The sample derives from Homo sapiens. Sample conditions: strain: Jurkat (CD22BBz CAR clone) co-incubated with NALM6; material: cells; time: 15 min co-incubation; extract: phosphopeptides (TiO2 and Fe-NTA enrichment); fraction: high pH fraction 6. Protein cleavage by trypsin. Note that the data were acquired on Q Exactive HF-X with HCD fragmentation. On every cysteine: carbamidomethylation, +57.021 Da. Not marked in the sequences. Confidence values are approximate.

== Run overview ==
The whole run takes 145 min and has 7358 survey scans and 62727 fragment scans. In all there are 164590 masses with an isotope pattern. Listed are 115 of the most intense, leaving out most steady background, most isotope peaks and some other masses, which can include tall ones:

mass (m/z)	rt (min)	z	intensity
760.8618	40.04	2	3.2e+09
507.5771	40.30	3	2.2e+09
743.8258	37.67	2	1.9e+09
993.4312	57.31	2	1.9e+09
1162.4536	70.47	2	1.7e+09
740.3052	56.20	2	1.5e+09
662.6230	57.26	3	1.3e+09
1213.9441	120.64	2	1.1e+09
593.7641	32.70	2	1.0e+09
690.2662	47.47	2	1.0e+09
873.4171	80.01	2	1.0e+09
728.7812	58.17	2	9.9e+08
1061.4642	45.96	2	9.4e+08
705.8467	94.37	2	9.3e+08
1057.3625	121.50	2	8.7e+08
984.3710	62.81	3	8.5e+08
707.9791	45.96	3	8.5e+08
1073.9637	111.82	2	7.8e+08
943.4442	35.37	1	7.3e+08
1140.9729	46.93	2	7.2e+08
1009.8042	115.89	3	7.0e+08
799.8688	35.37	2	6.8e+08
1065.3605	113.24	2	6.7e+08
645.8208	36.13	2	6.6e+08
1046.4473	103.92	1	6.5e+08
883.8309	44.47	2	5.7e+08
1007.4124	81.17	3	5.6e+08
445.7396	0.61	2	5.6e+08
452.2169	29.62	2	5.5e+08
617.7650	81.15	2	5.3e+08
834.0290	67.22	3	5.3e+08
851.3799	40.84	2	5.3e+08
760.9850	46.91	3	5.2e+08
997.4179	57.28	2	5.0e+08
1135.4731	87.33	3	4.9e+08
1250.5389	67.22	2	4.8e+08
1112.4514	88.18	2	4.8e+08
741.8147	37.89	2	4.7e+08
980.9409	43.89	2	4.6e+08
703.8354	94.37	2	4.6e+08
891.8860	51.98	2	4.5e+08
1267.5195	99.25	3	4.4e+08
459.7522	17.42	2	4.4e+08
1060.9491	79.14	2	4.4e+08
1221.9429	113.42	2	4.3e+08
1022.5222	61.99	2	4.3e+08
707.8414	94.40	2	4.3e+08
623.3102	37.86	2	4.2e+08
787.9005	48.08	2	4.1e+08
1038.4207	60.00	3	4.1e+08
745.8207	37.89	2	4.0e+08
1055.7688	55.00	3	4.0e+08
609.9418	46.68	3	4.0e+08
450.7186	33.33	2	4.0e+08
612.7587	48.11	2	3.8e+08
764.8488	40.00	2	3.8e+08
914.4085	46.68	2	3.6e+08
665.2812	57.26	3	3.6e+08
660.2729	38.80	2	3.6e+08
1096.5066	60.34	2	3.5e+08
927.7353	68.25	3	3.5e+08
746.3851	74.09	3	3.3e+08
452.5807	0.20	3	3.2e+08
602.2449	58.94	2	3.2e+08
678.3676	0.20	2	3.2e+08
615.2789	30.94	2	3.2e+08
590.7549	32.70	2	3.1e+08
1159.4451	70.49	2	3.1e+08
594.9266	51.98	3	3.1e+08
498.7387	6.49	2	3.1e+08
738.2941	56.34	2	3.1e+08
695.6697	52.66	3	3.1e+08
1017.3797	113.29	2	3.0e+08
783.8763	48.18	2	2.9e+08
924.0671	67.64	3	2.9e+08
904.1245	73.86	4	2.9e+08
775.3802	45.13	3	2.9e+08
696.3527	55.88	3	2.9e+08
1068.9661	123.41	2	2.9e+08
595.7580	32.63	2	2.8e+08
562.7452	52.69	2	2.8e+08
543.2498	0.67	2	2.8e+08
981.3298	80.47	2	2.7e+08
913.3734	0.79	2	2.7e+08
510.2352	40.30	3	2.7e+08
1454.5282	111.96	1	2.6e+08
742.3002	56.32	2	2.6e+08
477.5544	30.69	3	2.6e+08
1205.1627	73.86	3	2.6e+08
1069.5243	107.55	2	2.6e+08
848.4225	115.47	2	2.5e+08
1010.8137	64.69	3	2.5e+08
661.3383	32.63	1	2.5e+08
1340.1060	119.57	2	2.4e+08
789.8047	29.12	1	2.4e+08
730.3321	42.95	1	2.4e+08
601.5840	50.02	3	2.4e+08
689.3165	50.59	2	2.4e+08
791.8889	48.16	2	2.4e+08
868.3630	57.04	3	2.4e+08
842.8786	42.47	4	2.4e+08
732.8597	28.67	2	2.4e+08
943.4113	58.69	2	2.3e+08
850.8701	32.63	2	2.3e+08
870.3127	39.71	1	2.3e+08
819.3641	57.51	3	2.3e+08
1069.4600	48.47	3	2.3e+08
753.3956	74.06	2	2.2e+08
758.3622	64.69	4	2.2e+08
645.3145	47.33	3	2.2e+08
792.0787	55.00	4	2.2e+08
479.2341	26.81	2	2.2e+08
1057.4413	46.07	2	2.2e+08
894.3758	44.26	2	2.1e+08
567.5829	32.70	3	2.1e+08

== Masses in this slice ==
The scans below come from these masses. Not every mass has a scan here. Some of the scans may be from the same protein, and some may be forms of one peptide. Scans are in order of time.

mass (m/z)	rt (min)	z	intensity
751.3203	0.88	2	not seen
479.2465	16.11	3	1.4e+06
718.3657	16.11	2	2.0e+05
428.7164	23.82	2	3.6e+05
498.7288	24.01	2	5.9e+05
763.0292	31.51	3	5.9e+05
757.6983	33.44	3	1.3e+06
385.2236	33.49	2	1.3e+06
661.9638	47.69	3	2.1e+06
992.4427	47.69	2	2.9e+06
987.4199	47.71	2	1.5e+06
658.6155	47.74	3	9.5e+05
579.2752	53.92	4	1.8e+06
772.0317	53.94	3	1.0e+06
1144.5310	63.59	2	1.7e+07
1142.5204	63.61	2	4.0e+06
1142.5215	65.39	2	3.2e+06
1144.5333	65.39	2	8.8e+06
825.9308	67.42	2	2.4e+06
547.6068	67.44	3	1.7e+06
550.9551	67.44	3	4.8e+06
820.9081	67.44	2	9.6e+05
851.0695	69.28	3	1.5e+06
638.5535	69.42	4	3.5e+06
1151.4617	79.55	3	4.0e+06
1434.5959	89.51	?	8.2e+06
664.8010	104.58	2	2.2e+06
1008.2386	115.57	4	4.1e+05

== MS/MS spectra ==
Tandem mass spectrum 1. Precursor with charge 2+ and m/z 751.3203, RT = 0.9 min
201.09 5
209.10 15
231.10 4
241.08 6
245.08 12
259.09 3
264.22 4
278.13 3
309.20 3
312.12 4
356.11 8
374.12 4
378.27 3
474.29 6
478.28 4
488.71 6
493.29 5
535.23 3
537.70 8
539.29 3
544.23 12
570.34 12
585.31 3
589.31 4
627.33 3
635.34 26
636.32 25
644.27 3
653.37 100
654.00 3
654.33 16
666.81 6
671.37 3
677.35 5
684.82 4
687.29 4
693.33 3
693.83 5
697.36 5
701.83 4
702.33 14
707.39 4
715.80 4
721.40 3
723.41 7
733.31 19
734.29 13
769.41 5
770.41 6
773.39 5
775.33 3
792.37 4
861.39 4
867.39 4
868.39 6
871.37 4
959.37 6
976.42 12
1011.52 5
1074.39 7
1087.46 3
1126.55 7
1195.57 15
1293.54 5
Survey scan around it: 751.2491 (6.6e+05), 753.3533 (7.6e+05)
Annotated peaks:
539.29  y5
697.36  y7
1011.52  y10
1126.55  y11
1293.54  y12
715.80  y13^2
209.10  b2
1195.57  y12-H3PO4
666.81  y13-H3PO4^2
278.13  b3-H3PO4
702.33  parent-H3PO4^2
Candidate peptides: {"AHS[Phospho]DSNLSASAAER[Label:13C(6)]": "80%", "something else": "20%"}
Protein: Protein FAM199X (FAM199X, Q6PEV8), if the peptide is right

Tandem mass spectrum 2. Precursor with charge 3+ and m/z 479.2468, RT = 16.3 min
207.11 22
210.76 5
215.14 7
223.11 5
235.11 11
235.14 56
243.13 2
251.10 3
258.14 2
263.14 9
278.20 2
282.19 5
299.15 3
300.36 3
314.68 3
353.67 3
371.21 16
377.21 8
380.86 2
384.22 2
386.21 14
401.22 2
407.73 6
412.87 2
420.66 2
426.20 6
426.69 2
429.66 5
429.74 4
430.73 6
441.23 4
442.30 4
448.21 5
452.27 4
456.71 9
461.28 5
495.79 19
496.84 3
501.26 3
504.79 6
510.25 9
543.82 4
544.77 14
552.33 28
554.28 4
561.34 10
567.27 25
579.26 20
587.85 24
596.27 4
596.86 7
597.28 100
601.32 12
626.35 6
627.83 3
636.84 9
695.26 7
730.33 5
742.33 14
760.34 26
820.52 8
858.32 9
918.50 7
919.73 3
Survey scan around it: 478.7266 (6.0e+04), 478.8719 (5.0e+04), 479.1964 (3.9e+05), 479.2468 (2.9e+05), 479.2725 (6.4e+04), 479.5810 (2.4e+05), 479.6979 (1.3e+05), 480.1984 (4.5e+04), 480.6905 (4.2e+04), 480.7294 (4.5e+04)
Annotated peaks:
282.19  y2
501.26  y8^2
544.77  y9^2
601.32  y10^2
401.22  y10^3
636.84  y11^2
235.11  b2
461.28  y4-NH3
452.27  y8-H3PO4^2
495.79  y9-H3PO4^2
552.33  y10-H3PO4^2
587.85  y11-H3PO4^2
627.83  y11-H2O^2
430.73  b8-H3PO4^2
207.11  a2
Candidate peptides: {"YALSGHR[Label:13C(6)]S[Phospho]PVTR[Label:13C(6)]": "90%", "YALS[Phospho]GHR[Label:13C(6)]SPVTR[Label:13C(6)]": "10%"}
The fragments leave the site open.
Protein: Platelet-activating factor acetylhydrolase IB subunit beta (PAFAH1B1, P43034)

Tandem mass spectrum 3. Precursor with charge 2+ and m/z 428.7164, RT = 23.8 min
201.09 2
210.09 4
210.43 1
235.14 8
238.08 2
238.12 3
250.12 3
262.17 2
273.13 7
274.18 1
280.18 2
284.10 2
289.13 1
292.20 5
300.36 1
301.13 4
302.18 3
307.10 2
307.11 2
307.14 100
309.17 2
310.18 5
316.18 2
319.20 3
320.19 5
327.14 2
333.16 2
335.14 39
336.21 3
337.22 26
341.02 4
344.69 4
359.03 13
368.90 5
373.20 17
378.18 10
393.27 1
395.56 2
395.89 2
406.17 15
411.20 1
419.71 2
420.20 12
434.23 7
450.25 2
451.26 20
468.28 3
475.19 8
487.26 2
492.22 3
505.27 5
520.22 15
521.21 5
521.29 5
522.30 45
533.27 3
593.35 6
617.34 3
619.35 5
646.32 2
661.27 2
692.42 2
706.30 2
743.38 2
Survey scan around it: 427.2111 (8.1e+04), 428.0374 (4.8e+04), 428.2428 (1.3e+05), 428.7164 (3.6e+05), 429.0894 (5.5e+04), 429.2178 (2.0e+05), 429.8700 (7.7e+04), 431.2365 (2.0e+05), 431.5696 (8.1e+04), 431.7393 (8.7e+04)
Annotated peaks:
451.26  y3
522.30  y4
335.14  b3
406.17  b4
706.30  b6
434.23  y3-NH3
505.27  y4-NH3
307.14  a3
378.18  a4
419.71  parent-H2O^2
420.20  parent-NH3^2
273.13  int. YH-CO
301.13  int. YH
Candidate peptides: {"NGYAYHK[Label:2H(4)]": "60%", "something else": "40%"}
Protein: Contactin-1 (CNTN1, Q12860), if the peptide is right

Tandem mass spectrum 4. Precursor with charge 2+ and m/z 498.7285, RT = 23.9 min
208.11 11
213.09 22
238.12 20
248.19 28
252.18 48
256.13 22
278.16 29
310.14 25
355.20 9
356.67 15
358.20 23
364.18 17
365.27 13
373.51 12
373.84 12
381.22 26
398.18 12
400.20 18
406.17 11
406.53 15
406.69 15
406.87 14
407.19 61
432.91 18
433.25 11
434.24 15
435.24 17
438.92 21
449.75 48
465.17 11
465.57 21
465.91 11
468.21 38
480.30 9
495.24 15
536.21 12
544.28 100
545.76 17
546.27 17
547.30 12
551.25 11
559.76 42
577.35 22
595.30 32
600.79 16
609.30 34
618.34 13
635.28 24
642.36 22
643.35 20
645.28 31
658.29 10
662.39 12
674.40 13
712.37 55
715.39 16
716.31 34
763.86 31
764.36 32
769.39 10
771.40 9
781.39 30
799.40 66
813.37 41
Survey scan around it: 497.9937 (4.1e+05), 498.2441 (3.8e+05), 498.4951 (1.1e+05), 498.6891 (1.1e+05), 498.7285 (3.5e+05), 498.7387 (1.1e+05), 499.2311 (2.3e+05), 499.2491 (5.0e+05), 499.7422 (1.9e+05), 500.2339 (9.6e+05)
Annotated peaks:
252.18  y2
381.22  y3
544.28  y4
643.35  y5
712.37  y6-H3PO4
799.40  y7-H3PO4
400.20  y7-H3PO4^2
256.13  b3-H3PO4
355.20  b4-H3PO4
Candidate peptides: {"VSS[Phospho]VYEAR[Label:13C(6)]": "85%", "VS[Phospho]SVYEAR[Label:13C(6)]": "15%"}
The fragments leave the site open.
Protein: Uncharacterized protein KIAA0232 (KIAA0232, Q92628)

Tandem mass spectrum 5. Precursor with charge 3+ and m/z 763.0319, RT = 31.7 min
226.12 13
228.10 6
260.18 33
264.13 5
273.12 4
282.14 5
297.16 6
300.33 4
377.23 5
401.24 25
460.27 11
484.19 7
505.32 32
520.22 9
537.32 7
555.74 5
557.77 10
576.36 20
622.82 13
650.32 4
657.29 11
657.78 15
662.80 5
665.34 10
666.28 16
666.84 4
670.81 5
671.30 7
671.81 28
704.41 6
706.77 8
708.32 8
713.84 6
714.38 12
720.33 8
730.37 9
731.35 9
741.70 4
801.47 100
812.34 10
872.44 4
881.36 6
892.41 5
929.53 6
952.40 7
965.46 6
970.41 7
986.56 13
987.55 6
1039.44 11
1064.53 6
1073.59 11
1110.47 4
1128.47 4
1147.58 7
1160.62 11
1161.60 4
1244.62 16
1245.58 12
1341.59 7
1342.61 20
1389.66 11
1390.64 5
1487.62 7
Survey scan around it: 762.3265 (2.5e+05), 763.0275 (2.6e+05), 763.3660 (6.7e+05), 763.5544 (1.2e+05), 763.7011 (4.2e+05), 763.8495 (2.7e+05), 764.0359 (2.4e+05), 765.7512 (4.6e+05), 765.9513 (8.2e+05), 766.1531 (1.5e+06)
Annotated peaks:
377.23  y3
965.46  b9
1064.53  b10
670.81  b12^2
460.27  y4-H3PO4
730.37  parent-H3PO4^3
741.70  parent-CH4SO^3
Candidate peptides: {"R[Label:13C(6)]VVEDEGSSVEM[Oxidation]EQK[Label:2H(4)]T[Phospho]PEK[Label:2H(4)]": "70%", "something else": "30%"}
Protein: Coiled-coil domain-containing protein 82 (CCDC82, Q8N4S0), if the peptide is right

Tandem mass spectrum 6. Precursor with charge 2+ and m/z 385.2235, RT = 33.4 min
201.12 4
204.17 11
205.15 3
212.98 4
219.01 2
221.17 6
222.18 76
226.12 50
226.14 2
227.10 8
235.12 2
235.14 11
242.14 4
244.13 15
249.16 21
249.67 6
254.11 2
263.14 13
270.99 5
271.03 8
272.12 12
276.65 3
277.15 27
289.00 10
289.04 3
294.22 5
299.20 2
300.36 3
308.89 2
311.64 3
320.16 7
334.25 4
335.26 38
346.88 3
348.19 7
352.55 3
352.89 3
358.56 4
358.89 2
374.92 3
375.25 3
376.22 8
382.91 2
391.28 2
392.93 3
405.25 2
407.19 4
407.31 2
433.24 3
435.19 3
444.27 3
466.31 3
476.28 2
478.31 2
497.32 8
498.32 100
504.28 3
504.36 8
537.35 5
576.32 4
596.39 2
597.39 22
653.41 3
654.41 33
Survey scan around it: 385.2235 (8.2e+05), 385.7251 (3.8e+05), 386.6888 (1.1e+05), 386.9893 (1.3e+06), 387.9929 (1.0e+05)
Annotated peaks:
222.18  y2
335.26  y3
498.32  y4
249.67  y4^2
272.12  b3
435.19  b4
204.17  y2-H2O
205.15  y2-NH3
254.11  b3-H2O
244.13  a3
407.19  a4
376.22  parent-H2O^2
249.16  int. YI-CO
277.15  int. YI
348.19  int. YIA
Candidate peptides: {"AAEYIAK[Label:2H(4)]": "70%", "something else": "30%"}
Protein: N-chimaerin (CHN1, P15882), if the peptide is right

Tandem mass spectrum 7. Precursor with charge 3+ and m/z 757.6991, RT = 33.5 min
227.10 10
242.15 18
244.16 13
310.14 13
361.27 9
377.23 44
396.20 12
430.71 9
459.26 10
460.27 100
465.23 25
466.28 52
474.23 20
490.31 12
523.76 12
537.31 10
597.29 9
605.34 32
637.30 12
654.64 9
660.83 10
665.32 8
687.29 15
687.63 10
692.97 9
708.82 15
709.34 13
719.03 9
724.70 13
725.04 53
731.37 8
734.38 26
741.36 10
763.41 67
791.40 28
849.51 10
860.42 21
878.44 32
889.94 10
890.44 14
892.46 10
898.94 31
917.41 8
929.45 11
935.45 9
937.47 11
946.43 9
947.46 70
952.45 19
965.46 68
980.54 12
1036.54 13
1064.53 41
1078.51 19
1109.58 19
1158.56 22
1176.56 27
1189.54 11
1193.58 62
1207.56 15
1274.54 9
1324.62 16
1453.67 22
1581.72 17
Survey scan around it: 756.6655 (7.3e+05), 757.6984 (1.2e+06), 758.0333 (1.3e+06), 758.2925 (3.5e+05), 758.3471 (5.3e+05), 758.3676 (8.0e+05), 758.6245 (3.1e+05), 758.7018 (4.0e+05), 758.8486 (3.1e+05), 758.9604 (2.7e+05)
Annotated peaks:
377.23  y3
1078.51  y8
1207.56  y9
361.27  b3
490.31  b4
605.34  b5
734.38  b6
791.40  b7
396.20  b7^2
878.44  b8
965.46  b9
1064.53  b10
1193.58  b11
597.29  b11^2
1324.62  b12
1453.67  b13
1581.72  b14
460.27  y4-H3PO4
929.45  y7-H2O
980.54  y8-H3PO4
1109.58  y9-H3PO4
1189.54  y9-H2O
860.42  b8-H2O
430.71  b8-H2O^2
523.76  b10-H2O^2
1176.56  b11-NH3
898.94  b16-H3PO4^2
763.41  a7
937.47  a9
1036.54  a10
725.04  parent-H3PO4^3
227.10  int. PE
Candidate peptides: {"R[Label:13C(6)]VVEDEGSSVEMEQK[Label:2H(4)]T[Phospho]PEK[Label:2H(4)]": "99%"}
Protein: Coiled-coil domain-containing protein 82 (CCDC82, Q8N4S0)

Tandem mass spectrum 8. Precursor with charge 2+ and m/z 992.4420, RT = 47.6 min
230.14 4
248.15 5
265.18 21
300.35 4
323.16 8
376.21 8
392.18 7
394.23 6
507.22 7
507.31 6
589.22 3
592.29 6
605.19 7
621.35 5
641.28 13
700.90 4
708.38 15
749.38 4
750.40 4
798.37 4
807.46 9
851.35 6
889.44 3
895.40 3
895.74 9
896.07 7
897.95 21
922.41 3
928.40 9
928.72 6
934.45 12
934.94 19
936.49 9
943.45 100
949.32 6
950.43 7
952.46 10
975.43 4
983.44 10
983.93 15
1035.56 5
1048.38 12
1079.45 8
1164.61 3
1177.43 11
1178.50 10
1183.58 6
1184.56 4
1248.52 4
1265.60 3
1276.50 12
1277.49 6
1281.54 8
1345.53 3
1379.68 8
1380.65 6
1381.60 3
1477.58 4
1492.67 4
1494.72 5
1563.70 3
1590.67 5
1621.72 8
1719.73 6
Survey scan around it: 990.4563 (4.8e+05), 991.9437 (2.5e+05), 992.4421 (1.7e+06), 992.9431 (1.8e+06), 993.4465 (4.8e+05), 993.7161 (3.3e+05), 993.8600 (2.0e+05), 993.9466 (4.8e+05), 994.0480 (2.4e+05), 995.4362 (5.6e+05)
Annotated peaks:
265.18  y2
394.23  y3
507.31  y4
621.35  y5
708.38  y6
807.46  y7
936.49  y8
1035.56  y9
1164.61  y10
1379.68  y12
1494.72  y13
323.16  b2
605.19  b4
949.32  b7
1048.38  b8
1177.43  b9
589.22  b9^2
1276.50  b10
1477.58  b12
1590.67  b13
1719.73  b14
248.15  y2-NH3
376.21  y3-H2O
392.18  b3-H3PO4
851.35  b7-H3PO4
950.43  b8-H3PO4
1079.45  b9-H3PO4
1178.50  b10-H3PO4
1345.53  b11-H2O
1492.67  b13-H3PO4
1621.72  b14-H3PO4
943.45  parent-H3PO4^2
983.44  parent-H2O^2
983.93  parent-NH3^2
Candidate peptides: {"R[Label:13C(6)]CS[Phospho]DNTEVEVSNLENK[Label:2H(4)]": "99%"}
Protein: Anillin (ANLN, Q9NQW6)

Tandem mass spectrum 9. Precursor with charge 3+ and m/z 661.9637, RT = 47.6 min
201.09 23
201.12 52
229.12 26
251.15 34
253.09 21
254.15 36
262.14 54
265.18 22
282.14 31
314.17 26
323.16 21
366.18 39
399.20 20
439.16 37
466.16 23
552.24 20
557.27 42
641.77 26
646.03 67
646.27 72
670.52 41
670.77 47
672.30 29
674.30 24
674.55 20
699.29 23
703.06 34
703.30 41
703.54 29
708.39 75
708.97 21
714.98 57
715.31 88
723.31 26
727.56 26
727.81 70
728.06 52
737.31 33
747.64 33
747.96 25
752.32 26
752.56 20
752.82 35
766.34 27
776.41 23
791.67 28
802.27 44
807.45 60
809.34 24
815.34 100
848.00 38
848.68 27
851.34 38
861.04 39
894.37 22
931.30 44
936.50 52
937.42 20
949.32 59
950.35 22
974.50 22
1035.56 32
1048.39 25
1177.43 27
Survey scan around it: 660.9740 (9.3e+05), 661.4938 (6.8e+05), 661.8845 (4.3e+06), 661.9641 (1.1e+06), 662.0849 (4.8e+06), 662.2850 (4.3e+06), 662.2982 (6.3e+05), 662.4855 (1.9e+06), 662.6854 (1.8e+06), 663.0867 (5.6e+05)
The same neutral mass as scan 8, in a different charge state and at about the same time. Shared peaks include scan 8's b7, b8, b9, y2, y6, y7, y8 and y9.
Annotated peaks:
265.18  y2
708.39  y6
807.45  y7
936.50  y8
1035.56  y9
323.16  b2
949.32  b7
1048.39  b8
1177.43  b9
802.27  b6-H2O
851.34  b7-H3PO4
931.30  b7-H2O
466.16  b7-H2O^2
Candidate peptides: {"R[Label:13C(6)]CS[Phospho]DNTEVEVSNLENK[Label:2H(4)]": "85%", "R[Label:13C(6)]CSDNT[Phospho]EVEVSNLENK[Label:2H(4)]": "5%"}
The fragments leave the site open.
Protein: Anillin (ANLN, Q9NQW6)

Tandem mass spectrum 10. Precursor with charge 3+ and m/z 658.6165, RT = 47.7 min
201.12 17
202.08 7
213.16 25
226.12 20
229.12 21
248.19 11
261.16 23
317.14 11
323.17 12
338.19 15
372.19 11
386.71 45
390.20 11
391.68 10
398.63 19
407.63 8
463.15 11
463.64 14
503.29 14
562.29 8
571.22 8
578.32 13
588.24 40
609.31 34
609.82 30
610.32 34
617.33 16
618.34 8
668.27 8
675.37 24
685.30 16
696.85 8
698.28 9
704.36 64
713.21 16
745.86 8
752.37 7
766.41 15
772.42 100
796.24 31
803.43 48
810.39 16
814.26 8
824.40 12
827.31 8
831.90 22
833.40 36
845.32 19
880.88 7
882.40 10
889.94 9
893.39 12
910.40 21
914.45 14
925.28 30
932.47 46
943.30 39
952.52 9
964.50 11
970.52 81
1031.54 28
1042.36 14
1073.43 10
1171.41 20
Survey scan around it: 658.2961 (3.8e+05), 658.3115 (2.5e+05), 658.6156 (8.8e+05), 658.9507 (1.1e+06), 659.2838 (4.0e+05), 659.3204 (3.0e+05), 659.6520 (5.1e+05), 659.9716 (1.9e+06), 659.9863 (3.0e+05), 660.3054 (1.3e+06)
Annotated peaks:
261.16  y2
390.20  y3
503.29  y4
617.33  y5
704.36  y6
803.43  y7
932.47  y8
1031.54  y9
745.86  y13^2
317.14  b2
713.21  b5
814.26  b6
407.63  b6^2
943.30  b7
1042.36  b8
1171.41  b9
372.19  y3-H2O
914.45  y8-H2O
796.24  b6-H2O
398.63  b6-H2O^2
845.32  b7-H3PO4
925.28  b7-H2O
463.15  b7-H2O^2
463.64  b7-NH3^2
1073.43  b9-H3PO4
201.12  int. EV-CO
202.08  int. SN
229.12  int. EV
Candidate peptides: {"RCS[Phospho]DNTEVEVSNLENK": "99%"}
Protein: Anillin (ANLN, Q9NQW6)

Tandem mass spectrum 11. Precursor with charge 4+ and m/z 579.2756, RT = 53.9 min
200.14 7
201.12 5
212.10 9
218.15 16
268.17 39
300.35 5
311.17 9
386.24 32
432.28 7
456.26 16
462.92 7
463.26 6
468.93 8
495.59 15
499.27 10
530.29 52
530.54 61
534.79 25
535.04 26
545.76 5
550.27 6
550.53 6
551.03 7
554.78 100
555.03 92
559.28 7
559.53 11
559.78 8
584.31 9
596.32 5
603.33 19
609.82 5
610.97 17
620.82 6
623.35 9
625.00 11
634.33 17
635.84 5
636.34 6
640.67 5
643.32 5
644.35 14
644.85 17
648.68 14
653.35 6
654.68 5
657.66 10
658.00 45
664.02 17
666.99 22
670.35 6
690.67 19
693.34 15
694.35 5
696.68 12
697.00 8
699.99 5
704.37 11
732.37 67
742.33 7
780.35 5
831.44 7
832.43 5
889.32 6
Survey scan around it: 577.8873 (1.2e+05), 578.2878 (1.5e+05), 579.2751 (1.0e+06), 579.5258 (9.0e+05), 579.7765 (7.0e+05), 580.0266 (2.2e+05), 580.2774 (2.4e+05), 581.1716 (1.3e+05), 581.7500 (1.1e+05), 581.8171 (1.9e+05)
Annotated peaks:
218.15  y2
386.24  y4
742.33  y13^2
456.26  b4
603.33  b5
732.37  b6
831.44  b7
200.14  y2-H2O
201.12  y2-NH3
623.35  y7-H3PO4
693.34  y13-H3PO4^2
670.35  b12-H3PO4^2
832.43  b15-H3PO4^2
704.37  a6
554.78  parent-H3PO4^4
555.03  parent-H3PO4^4 13C
Candidate peptides: {"RDLAFEVPERGS[Phospho]RPAS[Phospho]PAAK": "99%"}
Protein: KAT8 regulatory NSL complex subunit 3 (KANSL3, Q9P2N6)

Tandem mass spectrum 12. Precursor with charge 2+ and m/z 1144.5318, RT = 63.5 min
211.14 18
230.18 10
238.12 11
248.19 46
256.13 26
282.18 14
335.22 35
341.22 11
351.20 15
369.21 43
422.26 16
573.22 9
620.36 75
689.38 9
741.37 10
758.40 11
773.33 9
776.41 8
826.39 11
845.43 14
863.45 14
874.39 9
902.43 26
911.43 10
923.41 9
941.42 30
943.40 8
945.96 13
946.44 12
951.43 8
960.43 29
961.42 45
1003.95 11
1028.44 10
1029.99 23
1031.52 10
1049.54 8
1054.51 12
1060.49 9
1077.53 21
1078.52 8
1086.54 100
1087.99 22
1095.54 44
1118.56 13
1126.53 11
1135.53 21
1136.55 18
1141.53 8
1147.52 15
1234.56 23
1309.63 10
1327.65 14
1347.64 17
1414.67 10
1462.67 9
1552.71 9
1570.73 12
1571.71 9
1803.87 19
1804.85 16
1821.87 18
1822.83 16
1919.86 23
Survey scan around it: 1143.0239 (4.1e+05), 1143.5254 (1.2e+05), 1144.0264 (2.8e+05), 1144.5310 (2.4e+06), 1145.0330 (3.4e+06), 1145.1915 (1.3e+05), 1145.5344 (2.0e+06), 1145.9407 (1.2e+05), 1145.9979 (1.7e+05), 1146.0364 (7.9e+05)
Annotated peaks:
248.19  y2
335.22  y3
422.26  y4
620.36  y6
874.39  y8
961.42  y9
1060.49  y10
1147.52  y11
1234.56  y12
1347.64  y13
1462.67  y14
1919.86  y19
960.43  y19^2
1003.95  y20^2
1087.99  y22^2
211.14  b2
282.18  b3
369.21  b4
826.39  b9
941.42  b10
1054.51  b11
1141.53  b12
1327.65  b14
1414.67  b15
230.18  y2-H2O
689.38  y7-H3PO4
776.41  y8-H3PO4
863.45  y9-H3PO4
943.40  y9-H2O
1049.54  y11-H3PO4
1821.87  y19-H3PO4
911.43  y19-H3PO4^2
951.43  y19-H2O^2
351.20  b4-H2O
923.41  b10-H2O
1309.63  b14-H2O
1570.73  b17-H3PO4
341.22  a4
1095.54  parent-H3PO4^2
1135.53  parent-H2O^2
238.12  int. PAS-H2O
256.13  int. PAS
573.22  int. PSGSED
Candidate peptides: {"LPASPSGSEDLSSVSSS[Phospho]PTSSPK[Label:2H(4)]": "95%"}
Protein: KAT8 regulatory NSL complex subunit 3 (KANSL3, Q9P2N6)

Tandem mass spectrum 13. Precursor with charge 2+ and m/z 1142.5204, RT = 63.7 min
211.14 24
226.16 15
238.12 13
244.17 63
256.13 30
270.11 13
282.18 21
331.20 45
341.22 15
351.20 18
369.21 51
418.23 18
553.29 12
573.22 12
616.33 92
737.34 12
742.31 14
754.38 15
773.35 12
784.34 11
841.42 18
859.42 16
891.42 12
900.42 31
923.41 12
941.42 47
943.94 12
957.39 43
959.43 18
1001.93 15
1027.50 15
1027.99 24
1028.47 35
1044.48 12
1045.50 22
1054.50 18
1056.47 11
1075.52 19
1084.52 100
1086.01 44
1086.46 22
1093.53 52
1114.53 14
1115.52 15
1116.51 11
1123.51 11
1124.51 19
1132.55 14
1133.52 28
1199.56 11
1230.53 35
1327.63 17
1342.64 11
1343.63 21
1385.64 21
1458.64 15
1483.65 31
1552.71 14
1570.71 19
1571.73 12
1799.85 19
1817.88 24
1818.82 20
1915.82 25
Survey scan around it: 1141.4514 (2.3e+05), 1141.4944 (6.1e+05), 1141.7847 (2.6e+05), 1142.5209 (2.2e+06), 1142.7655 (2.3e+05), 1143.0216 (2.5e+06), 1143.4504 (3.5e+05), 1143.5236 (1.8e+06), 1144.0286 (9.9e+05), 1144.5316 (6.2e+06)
Relative to scan 12, the neutral mass is about 4.02 Da lighter. Shared peaks include that scan's b2, b3, b4, b10, b11 and b14. Moved by the same mass: that scan's y2 to 244.17, y3 to 331.20, y4 to 418.23, y6 to 616.33, y9 to 957.39.
Annotated peaks:
244.17  y2
331.20  y3
418.23  y4
616.33  y6
957.39  y9
1056.47  y10
1230.53  y12
1343.63  y13
1458.64  y14
1915.82  y19
1001.93  y20^2
211.14  b2
282.18  b3
369.21  b4
941.42  b10
1054.50  b11
1327.63  b14
226.16  y2-H2O
859.42  y9-H3PO4
1132.55  y12-H3PO4
351.20  b4-H2O
923.41  b10-H2O
1570.71  b17-H3PO4
341.22  a4
1093.53  parent-H3PO4^2
1133.52  parent-H2O^2
238.12  int. PAS-H2O
256.13  int. PAS
Candidate peptides: {"LPASPSGSEDLSSVSSS[Phospho]PTSSPK": "90%", "LPASPSGSEDLSSVSS[Phospho]SPTSSPK": "5%"}
The fragments leave the site open.
Protein: KAT8 regulatory NSL complex subunit 3 (KANSL3, Q9P2N6)

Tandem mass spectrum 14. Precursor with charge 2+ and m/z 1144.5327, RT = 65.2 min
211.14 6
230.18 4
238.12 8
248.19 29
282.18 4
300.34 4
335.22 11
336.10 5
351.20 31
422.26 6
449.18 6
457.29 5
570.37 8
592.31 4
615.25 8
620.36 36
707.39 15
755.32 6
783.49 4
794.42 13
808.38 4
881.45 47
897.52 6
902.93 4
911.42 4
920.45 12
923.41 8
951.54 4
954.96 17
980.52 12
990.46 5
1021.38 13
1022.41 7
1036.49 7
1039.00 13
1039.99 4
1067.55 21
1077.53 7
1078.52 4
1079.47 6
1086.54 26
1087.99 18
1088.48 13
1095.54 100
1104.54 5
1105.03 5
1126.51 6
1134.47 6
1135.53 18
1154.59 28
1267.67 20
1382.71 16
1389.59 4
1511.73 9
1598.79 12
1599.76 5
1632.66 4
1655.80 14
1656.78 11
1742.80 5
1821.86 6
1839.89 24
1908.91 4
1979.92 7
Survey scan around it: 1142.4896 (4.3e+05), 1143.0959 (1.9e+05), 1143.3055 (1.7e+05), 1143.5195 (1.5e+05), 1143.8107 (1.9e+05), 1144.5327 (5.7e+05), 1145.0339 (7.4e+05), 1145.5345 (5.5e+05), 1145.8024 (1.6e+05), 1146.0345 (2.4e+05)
The same precursor as scan 12, but 2 min later. A modification may sit on another residue here, which would move the fragments between the two sites. Recurring here: scan 12's b2, b3, y2, y3, y4, y6 and y22^2.
Annotated peaks:
248.19  y2
335.22  y3
422.26  y4
620.36  y6
707.39  y7
794.42  y8
881.45  y9
980.52  y10
1067.55  y11
1154.59  y12
1267.67  y13
1382.71  y14
1511.73  y15
1598.79  y16
1655.80  y17
1839.89  y19
920.45  y19^2
1087.99  y22^2
211.14  b2
282.18  b3
449.18  b4
1021.38  b10
1134.47  b11
230.18  y2-H2O
1821.86  y19-H2O
1908.91  y20-H3PO4
954.96  y20-H3PO4^2
1979.92  y21-H3PO4
990.46  y21-H3PO4^2
1039.00  y22-H3PO4^2
1079.47  y22-NH3^2
351.20  b4-H3PO4
615.25  b6-H2O
592.31  b7-H3PO4
808.38  b9-H3PO4
923.41  b10-H3PO4
1036.49  b11-H3PO4
1389.59  b14-H2O
1095.54  parent-H3PO4^2
1135.53  parent-H2O^2
336.10  int. PAS[Phospho]
Candidate peptides: {"LPAS[Phospho]PSGSEDLSSVSSSPTSSPK[Label:2H(4)]": "99%"}
Protein: KAT8 regulatory NSL complex subunit 3 (KANSL3, Q9P2N6)

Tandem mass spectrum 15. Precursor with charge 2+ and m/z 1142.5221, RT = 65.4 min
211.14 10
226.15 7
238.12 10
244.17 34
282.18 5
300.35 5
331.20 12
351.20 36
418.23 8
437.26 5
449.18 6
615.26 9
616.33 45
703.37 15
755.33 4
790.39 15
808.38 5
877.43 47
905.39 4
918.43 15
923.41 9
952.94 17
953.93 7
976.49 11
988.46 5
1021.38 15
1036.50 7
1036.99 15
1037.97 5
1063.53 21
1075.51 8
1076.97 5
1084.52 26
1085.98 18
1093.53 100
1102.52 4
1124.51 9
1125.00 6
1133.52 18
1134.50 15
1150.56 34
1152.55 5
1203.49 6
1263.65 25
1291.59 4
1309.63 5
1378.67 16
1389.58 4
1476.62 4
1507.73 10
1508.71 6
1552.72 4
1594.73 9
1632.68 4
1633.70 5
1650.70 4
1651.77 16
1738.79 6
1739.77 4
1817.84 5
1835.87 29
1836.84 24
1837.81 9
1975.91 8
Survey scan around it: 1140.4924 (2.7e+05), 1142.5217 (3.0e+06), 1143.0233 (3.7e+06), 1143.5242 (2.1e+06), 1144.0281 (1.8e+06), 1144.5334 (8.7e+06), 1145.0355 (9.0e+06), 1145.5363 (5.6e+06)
The same precursor as scan 13, but 2 min later. A modification may sit on another residue here, which would move the fragments between the two sites. Shared peaks include scan 13's b2, b3, y2, y3, y4 and y6.
Annotated peaks:
244.17  y2
331.20  y3
418.23  y4
616.33  y6
703.37  y7
790.39  y8
877.43  y9
976.49  y10
1063.53  y11
1150.56  y12
1263.65  y13
1378.67  y14
1507.73  y15
1594.73  y16
1651.77  y17
1738.79  y18
1835.87  y19
918.43  y19^2
1085.98  y22^2
211.14  b2
282.18  b3
449.18  b4
1021.38  b10
226.15  y2-H2O
1817.84  y19-H2O
952.94  y20-H3PO4^2
1975.91  y21-H3PO4
988.46  y21-H3PO4^2
1036.99  y22-H3PO4^2
1076.97  y22-H2O^2
351.20  b4-H3PO4
615.26  b6-H2O
808.38  b9-H3PO4
923.41  b10-H3PO4
1036.50  b11-H3PO4
1203.49  b12-H2O
1309.63  b14-H3PO4
1389.58  b14-H2O
1476.62  b15-H2O
1650.70  b17-H2O
1093.53  parent-H3PO4^2
1133.52  parent-H2O^2
Candidate peptides: {"LPAS[Phospho]PSGSEDLSSVSSSPTSSPK": "99%"}
Protein: KAT8 regulatory NSL complex subunit 3 (KANSL3, Q9P2N6)

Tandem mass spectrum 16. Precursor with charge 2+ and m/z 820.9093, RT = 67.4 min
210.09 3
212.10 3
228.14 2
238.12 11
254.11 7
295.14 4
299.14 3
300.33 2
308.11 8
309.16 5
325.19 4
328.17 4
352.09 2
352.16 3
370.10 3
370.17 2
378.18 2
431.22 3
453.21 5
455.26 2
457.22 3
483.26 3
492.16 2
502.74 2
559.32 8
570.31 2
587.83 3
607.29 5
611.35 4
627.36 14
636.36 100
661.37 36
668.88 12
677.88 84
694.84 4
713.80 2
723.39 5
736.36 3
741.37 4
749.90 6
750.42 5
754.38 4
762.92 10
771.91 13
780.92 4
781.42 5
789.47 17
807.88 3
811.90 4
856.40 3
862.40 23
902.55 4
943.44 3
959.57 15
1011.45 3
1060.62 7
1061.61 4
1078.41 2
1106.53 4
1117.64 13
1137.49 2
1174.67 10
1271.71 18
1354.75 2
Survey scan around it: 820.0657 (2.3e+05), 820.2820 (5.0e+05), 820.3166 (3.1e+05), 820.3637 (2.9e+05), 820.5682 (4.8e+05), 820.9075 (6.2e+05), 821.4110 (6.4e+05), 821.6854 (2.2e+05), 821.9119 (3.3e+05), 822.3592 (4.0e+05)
Annotated peaks:
661.37  y5
789.47  y6
902.55  y7
959.57  y8
1060.62  y9
1117.64  y10
559.32  y10^2
1174.67  y11
587.83  y11^2
1271.71  y12
636.36  y12^2
370.10  b3
627.36  y12-H2O^2
1354.75  y13-H3PO4
677.88  y13-H3PO4^2
352.09  b3-H2O
754.38  b9-H3PO4
811.90  parent-H2O^2
212.10  int. PGG
370.17  int. PGGTG
483.26  int. PGGTGI
Candidate peptides: {"STT[Phospho]PGGTGIKPFLER": "95%"}
Protein: Anillin (ANLN, Q9NQW6)

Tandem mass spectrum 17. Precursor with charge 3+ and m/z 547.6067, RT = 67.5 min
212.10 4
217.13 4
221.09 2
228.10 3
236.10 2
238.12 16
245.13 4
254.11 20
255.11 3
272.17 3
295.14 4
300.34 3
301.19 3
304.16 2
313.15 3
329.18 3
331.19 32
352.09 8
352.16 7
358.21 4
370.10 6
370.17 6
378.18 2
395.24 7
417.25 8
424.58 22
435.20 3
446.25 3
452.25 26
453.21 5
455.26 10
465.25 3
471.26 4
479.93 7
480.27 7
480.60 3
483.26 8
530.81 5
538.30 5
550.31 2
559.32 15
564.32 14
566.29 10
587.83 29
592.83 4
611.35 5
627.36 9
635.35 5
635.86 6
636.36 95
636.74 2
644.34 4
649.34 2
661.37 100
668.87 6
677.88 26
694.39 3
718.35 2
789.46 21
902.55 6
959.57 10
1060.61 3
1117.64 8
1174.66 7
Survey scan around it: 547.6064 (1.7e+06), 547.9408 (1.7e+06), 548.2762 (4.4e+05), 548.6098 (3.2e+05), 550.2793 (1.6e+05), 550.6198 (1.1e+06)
The same neutral mass as scan 16, in a different charge state and at about the same time. Recurring here: scan 16's y7, y8, y9, y10, y10^2, y11, y11^2 and y12^2.
Annotated peaks:
304.16  y2
417.25  y3
564.32  y4
661.37  y5
331.19  y5^2
789.46  y6
395.24  y6^2
902.55  y7
959.57  y8
1060.61  y9
530.81  y9^2
1117.64  y10
559.32  y10^2
1174.66  y11
587.83  y11^2
636.36  y12^2
424.58  y12^3
370.10  b3
644.34  y5-NH3
550.31  y10-H2O^2
627.36  y12-H2O^2
677.88  y13-H3PO4^2
718.35  y13-NH3^2
352.09  b3-H2O
212.10  int. PGG
217.13  int. PF-CO
245.13  int. PF
313.15  int. PGGT
329.18  int. GTGI
358.21  int. PFL
370.17  int. PGGTG
483.26  int. PGGTGI
Candidate peptides: {"STT[Phospho]PGGTGIKPFLER": "80%", "S[Phospho]TTPGGTGIKPFLER": "15%"}
The fragments leave the site open.
Protein: Anillin (ANLN, Q9NQW6)

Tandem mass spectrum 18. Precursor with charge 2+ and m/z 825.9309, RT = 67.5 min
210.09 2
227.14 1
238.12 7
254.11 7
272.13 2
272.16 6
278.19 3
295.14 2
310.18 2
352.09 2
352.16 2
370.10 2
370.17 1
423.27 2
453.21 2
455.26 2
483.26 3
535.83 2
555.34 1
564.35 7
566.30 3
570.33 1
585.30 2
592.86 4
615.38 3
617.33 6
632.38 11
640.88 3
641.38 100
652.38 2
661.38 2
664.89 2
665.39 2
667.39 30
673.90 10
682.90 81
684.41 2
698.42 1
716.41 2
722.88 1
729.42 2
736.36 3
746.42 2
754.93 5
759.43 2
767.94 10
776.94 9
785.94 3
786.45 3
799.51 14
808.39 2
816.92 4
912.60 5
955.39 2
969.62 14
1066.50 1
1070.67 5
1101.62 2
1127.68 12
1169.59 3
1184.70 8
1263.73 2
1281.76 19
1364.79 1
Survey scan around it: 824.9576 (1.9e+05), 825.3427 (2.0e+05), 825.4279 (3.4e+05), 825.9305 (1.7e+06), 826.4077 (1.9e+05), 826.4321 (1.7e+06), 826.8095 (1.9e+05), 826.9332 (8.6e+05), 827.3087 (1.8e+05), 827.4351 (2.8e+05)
Relative to scan 16, this peptide measures about 10.04 Da heavier. Recurring here: scan 16's b3. Shifted by that mass: scan 16's y6 to 799.51, y7 to 912.60, y8 to 969.62, y9 to 1070.67, y10 to 1127.68.
Annotated peaks:
310.18  y2
423.27  y3
570.33  y4
667.39  y5
799.51  y6
912.60  y7
969.62  y8
1070.67  y9
535.83  y9^2
1127.68  y10
564.35  y10^2
1184.70  y11
592.86  y11^2
1281.76  y12
641.38  y12^2
370.10  b3
555.34  y10-H2O^2
1263.73  y12-H2O
632.38  y12-H2O^2
1364.79  y13-H3PO4
682.90  y13-H3PO4^2
722.88  y13-H2O^2
272.13  b3-H3PO4
352.09  b3-H2O
776.94  parent-H3PO4^2
816.92  parent-H2O^2
272.16  int. TGI
370.17  int. PGGTG
Candidate peptides: {"STT[Phospho]PGGTGIK[Label:2H(4)]PFLER[Label:13C(6)]": "95%"}
Protein: Anillin (ANLN, Q9NQW6)

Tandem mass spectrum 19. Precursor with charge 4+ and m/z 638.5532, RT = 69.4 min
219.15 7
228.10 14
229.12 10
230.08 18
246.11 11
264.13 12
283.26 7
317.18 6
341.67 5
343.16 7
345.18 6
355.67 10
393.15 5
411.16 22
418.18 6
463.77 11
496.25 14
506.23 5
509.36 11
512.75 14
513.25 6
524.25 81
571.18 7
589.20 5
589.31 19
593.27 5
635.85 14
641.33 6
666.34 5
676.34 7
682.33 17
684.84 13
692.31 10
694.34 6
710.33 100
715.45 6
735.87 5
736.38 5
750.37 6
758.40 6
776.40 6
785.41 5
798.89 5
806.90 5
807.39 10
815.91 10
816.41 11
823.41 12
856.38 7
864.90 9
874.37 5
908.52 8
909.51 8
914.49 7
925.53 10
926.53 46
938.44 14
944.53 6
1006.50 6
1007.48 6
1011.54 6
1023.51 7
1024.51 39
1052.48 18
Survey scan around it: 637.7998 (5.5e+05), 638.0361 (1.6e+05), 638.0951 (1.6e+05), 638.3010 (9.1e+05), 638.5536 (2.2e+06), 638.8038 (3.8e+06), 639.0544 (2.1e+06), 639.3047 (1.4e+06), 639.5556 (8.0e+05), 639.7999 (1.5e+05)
Annotated peaks:
283.26  y2
509.36  y4
676.34  y5
1024.51  y8
512.75  y8^2
641.33  y11^2
684.84  y12^2
750.37  y13^2
807.39  y14^2
864.90  y15^2
411.16  b4
524.25  b5
710.33  b6
355.67  b6^2
823.41  b7
938.44  b8
1052.48  b9
715.45  y6-H3PO4
926.53  y8-H3PO4
1006.50  y8-H2O
1007.48  y8-NH3
463.77  y8-H3PO4^2
635.85  y12-H3PO4^2
758.40  y14-H3PO4^2
815.91  y15-H3PO4^2
856.38  y15-NH3^2
393.15  b4-H2O
692.31  b6-H2O
496.25  a5
682.33  a6
229.12  int. DL
230.08  int. DN
343.16  int. IDN
345.18  int. SSAV
816.41  y15-H3PO4^2 13C
Candidate peptides: {"HGTDLWIDNMSSAVPNHS[Phospho]PEK[Label:2H(4)]K[Label:2H(4)]": "99%"}
Protein: ADP-ribosylation factor GTPase-activating protein 2 (ARFGAP2, Q8N6H7)

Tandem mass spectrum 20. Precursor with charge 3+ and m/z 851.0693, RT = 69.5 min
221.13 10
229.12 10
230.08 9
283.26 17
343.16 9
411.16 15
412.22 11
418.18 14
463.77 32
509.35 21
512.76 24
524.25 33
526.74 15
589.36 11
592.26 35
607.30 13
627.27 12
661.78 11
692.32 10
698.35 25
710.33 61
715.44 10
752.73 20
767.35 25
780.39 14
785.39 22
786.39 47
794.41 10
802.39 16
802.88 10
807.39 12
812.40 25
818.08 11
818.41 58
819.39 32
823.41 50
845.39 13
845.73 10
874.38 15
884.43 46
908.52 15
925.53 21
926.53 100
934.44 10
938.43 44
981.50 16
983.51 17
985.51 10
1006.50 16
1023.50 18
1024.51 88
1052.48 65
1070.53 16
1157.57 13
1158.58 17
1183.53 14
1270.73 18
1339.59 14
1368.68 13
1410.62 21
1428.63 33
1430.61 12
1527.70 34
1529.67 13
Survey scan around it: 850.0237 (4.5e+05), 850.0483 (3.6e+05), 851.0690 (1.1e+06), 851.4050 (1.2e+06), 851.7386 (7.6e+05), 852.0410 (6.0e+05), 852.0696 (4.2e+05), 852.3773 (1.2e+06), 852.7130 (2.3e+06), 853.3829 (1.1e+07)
The same neutral mass as scan 19, at another charge and at about the same time. The peaks in common include that scan's b7, b8, b9, y2, y4, y8, y8^2 and y14^2.
Annotated peaks:
283.26  y2
509.35  y4
1024.51  y8
512.76  y8^2
1368.68  y12
807.39  y14^2
411.16  b4
524.25  b5
710.33  b6
823.41  b7
938.43  b8
1052.48  b9
526.74  b9^2
1183.53  b10
592.26  b10^2
1428.63  b13
1527.70  b14
715.44  y6-H3PO4
926.53  y8-H3PO4
1006.50  y8-H2O
463.77  y8-H3PO4^2
1158.58  y21-H3PO4^2
692.32  b6-H2O
627.27  b11-NH3^2
1339.59  b12-H2O
1410.62  b13-H2O
818.41  parent-H3PO4^3
845.39  parent-NH3^3
229.12  int. DL
230.08  int. DN
343.16  int. IDN
Candidate peptides: {"HGTDLWIDNMSSAVPNHS[Phospho]PEK[Label:2H(4)]K[Label:2H(4)]": "99%"}
Protein: ADP-ribosylation factor GTPase-activating protein 2 (ARFGAP2, Q8N6H7)

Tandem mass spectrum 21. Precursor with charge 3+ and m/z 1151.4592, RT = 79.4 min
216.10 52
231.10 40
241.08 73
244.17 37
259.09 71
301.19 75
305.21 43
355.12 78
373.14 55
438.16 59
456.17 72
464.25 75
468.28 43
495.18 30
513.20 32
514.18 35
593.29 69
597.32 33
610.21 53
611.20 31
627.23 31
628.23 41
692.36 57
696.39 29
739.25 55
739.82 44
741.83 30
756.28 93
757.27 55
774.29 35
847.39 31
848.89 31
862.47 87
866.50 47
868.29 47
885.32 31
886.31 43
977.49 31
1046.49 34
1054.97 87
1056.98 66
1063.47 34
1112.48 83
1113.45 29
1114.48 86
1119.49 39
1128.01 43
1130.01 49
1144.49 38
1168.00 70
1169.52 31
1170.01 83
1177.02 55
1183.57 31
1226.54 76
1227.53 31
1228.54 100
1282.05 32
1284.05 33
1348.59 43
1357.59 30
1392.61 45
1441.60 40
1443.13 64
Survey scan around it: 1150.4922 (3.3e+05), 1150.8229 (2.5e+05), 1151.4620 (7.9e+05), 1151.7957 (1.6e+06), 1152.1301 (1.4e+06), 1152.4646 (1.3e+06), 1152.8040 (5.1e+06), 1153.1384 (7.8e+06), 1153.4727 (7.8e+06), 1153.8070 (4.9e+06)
Annotated peaks:
244.17  y2
301.19  y3
464.25  y4
593.29  y5
692.36  y6
862.47  y8
977.49  y9
1144.49  y10
259.09  b2
373.14  b3
774.29  b7
1183.57  y11-H3PO4
739.82  y13-H3PO4^2
1054.97  y19-H3PO4^2
1112.48  y20-H3PO4^2
1226.54  y22-H3PO4^2
241.08  b2-H2O
355.12  b3-H2O
456.17  b4-H2O
513.20  b5-H2O
514.18  b5-NH3
627.23  b6-H2O
628.23  b6-NH3
756.28  b7-H2O
757.27  b7-NH3
885.32  b8-H2O
886.31  b8-NH3
231.10  a2
216.10  int. NT
Candidate peptides: {"EENTGNEEVEDGTEETLS[Phospho]QHS[Phospho]DGIVEYGPK": "90%"}
Protein: Centrosomal protein of 95 kDa (CEP95, Q96GE4)

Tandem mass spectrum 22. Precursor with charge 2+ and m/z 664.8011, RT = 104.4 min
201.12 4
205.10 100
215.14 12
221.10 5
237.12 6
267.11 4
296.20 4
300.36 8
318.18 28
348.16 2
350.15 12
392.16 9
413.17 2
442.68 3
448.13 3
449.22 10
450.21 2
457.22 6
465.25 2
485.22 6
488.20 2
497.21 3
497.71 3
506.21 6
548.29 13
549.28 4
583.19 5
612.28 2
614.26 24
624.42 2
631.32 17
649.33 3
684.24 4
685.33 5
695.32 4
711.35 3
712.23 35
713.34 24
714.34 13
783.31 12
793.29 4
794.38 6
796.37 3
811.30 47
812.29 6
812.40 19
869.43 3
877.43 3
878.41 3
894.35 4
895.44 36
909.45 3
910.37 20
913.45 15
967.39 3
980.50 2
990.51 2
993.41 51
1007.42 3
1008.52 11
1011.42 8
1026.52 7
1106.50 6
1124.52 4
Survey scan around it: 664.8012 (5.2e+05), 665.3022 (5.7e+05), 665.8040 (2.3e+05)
Annotated peaks:
205.10  y1
318.18  y2
583.19  b4
712.23  b5
811.30  b6
910.37  b7
1011.42  b8
506.21  b8^2
1124.52  b9
485.22  b4-H3PO4
614.26  b5-H3PO4
793.29  b6-H2O
812.40  b7-H3PO4
913.45  b8-H3PO4
993.41  b8-H2O
457.22  b8-H3PO4^2
497.21  b8-H2O^2
1026.52  b9-H3PO4
1106.50  b9-H2O
237.12  a2
684.24  a5
783.31  a6
201.12  int. VT
215.14  int. TL
267.11  int. HE
465.25  int. HEVV
Candidate peptides: {"TYT[Phospho]HEVVTLW": "75%", "T[Phospho]YTHEVVTLW": "25%"}
The fragments leave the site open.
Protein: Cyclin-dependent kinase 2 (CDK2, P24941) (or a close relative)

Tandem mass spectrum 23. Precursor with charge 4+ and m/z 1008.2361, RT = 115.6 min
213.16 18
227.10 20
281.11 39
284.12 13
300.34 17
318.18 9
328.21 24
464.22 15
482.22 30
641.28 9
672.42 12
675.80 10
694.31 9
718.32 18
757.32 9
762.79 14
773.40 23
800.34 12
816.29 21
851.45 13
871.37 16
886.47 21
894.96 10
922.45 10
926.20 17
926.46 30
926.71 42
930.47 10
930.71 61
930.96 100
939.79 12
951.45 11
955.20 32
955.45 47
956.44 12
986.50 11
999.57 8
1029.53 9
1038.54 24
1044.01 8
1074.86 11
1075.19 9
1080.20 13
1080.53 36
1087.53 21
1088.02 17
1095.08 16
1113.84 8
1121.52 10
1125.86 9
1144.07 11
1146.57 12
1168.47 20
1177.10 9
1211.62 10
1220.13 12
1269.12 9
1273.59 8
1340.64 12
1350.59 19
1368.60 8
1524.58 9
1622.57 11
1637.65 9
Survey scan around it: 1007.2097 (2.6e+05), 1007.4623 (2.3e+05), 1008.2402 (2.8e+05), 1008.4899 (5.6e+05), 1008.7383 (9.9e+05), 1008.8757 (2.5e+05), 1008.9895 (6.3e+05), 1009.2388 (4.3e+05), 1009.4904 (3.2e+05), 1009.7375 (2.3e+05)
Annotated peaks:
328.21  y2
871.37  y7
1121.52  y9
1044.01  y18^2
1087.53  y19^2
1144.07  y20^2
1269.12  y22^2
955.20  y35^4
213.16  b2
1080.53  b11
773.40  y7-H3PO4
886.47  y8-H3PO4
851.45  y15-H3PO4^2
894.96  y16-H3PO4^2
1038.54  y19-H3PO4^2
1095.08  y20-H3PO4^2
1220.13  y22-H3PO4^2
284.12  int. PEG
955.45  y35^4 13C
Candidate peptides: {"LVPEGPTPDSSEGNLSYLSSLSHLNNLSHLTTSSS[Phospho]FR[Label:13C(6)]": "40%", "LVPEGPTPDSSEGNLSYLSSLSHLNNLSHLTTS[Phospho]SSFR[Label:13C(6)]": "15%", "LVPEGPTPDSSEGNLSYLSSLSHLNNLSHLTTSS[Phospho]SFR[Label:13C(6)]": "15%", "LVPEGPTPDSSEGNLSYLSSLSHLNNLSHLT[Phospho]TSSSFR[Label:13C(6)]": "10%", "something else": "20%"}
The fragments leave the site open.
Protein: Phospholipid-transporting ATPase IF (ATP11B, Q9Y2G3)

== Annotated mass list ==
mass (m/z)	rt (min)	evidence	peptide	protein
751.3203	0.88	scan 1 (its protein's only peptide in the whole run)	AHS[Phospho]DSNLSASAAER[Label:13C(6)] (uncertain)	FAM199X, if the peptide is right (rests on one peptide)
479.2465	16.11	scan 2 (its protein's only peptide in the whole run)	YALSGHR[Label:13C(6)]S[Phospho]PVTR[Label:13C(6)] (site uncertain)	PAFAH1B1 (rests on one peptide)
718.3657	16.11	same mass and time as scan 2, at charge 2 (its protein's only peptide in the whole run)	YALSGHR[Label:13C(6)]S[Phospho]PVTR[Label:13C(6)] (site uncertain)	PAFAH1B1 (rests on one peptide)
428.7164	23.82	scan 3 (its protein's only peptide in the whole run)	NGYAYHK[Label:2H(4)] (uncertain)	CNTN1, if the peptide is right (rests on one peptide)
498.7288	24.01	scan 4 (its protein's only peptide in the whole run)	VSS[Phospho]VYEAR[Label:13C(6)] (site uncertain)	KIAA0232 (rests on one peptide)
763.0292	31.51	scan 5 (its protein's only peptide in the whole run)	R[Label:13C(6)]VVEDEGSSVEM[Oxidation]EQK[Label:2H(4)]T[Phospho]PEK[Label:2H(4)] (uncertain)	CCDC82, if the peptide is right (rests on one peptide)
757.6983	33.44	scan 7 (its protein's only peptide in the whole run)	R[Label:13C(6)]VVEDEGSSVEMEQK[Label:2H(4)]T[Phospho]PEK[Label:2H(4)]	CCDC82 (rests on one peptide)
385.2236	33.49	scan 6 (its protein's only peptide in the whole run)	AAEYIAK[Label:2H(4)] (uncertain)	CHN1, if the peptide is right (rests on one peptide)
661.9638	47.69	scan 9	R[Label:13C(6)]CS[Phospho]DNTEVEVSNLENK[Label:2H(4)] (site uncertain)	ANLN
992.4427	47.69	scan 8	R[Label:13C(6)]CS[Phospho]DNTEVEVSNLENK[Label:2H(4)]	ANLN
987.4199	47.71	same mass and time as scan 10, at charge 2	RCS[Phospho]DNTEVEVSNLENK	ANLN
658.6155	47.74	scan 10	RCS[Phospho]DNTEVEVSNLENK	ANLN
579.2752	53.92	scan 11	RDLAFEVPERGS[Phospho]RPAS[Phospho]PAAK	KANSL3
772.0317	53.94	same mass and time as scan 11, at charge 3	RDLAFEVPERGS[Phospho]RPAS[Phospho]PAAK	KANSL3
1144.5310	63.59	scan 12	LPASPSGSEDLSSVSSS[Phospho]PTSSPK[Label:2H(4)]	KANSL3
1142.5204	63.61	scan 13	LPASPSGSEDLSSVSSS[Phospho]PTSSPK (site uncertain)	KANSL3
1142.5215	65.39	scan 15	LPAS[Phospho]PSGSEDLSSVSSSPTSSPK	KANSL3
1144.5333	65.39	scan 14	LPAS[Phospho]PSGSEDLSSVSSSPTSSPK[Label:2H(4)]	KANSL3
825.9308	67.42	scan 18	STT[Phospho]PGGTGIK[Label:2H(4)]PFLER[Label:13C(6)]	ANLN
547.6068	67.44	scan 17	STT[Phospho]PGGTGIKPFLER (site uncertain)	ANLN
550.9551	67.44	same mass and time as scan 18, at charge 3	STT[Phospho]PGGTGIK[Label:2H(4)]PFLER[Label:13C(6)]	ANLN
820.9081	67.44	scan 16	STT[Phospho]PGGTGIKPFLER	ANLN
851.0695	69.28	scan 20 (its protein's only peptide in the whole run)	HGTDLWIDNMSSAVPNHS[Phospho]PEK[Label:2H(4)]K[Label:2H(4)]	ARFGAP2 (rests on one peptide)
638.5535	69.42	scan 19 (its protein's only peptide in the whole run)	HGTDLWIDNMSSAVPNHS[Phospho]PEK[Label:2H(4)]K[Label:2H(4)]	ARFGAP2 (rests on one peptide)
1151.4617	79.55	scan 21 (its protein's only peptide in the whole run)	EENTGNEEVEDGTEETLS[Phospho]QHS[Phospho]DGIVEYGPK	CEP95 (rests on one peptide)
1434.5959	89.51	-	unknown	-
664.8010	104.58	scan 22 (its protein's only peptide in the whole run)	TYT[Phospho]HEVVTLW (site uncertain)	CDK2 (or a close relative) (rests on one peptide)
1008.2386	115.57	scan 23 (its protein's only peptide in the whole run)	LVPEGPTPDSSEGNLSYLSSLSHLNNLSHLTTSSS[Phospho]FR[Label:13C(6)] (site uncertain)	ATP11B (rests on one peptide)

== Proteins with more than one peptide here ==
- Scans 8, 9, 10, 16, 17 and 18: 2 peptides of Anillin (ANLN, Q9NQW6). These scans cover residues 70-85 and 362-376 of its 1124 residues.
- Scans 11, 12, 13, 14 and 15: 2 peptides of KAT8 regulatory NSL complex subunit 3 (KANSL3, Q9P2N6). These scans cover residues 500-542 of its 904 residues.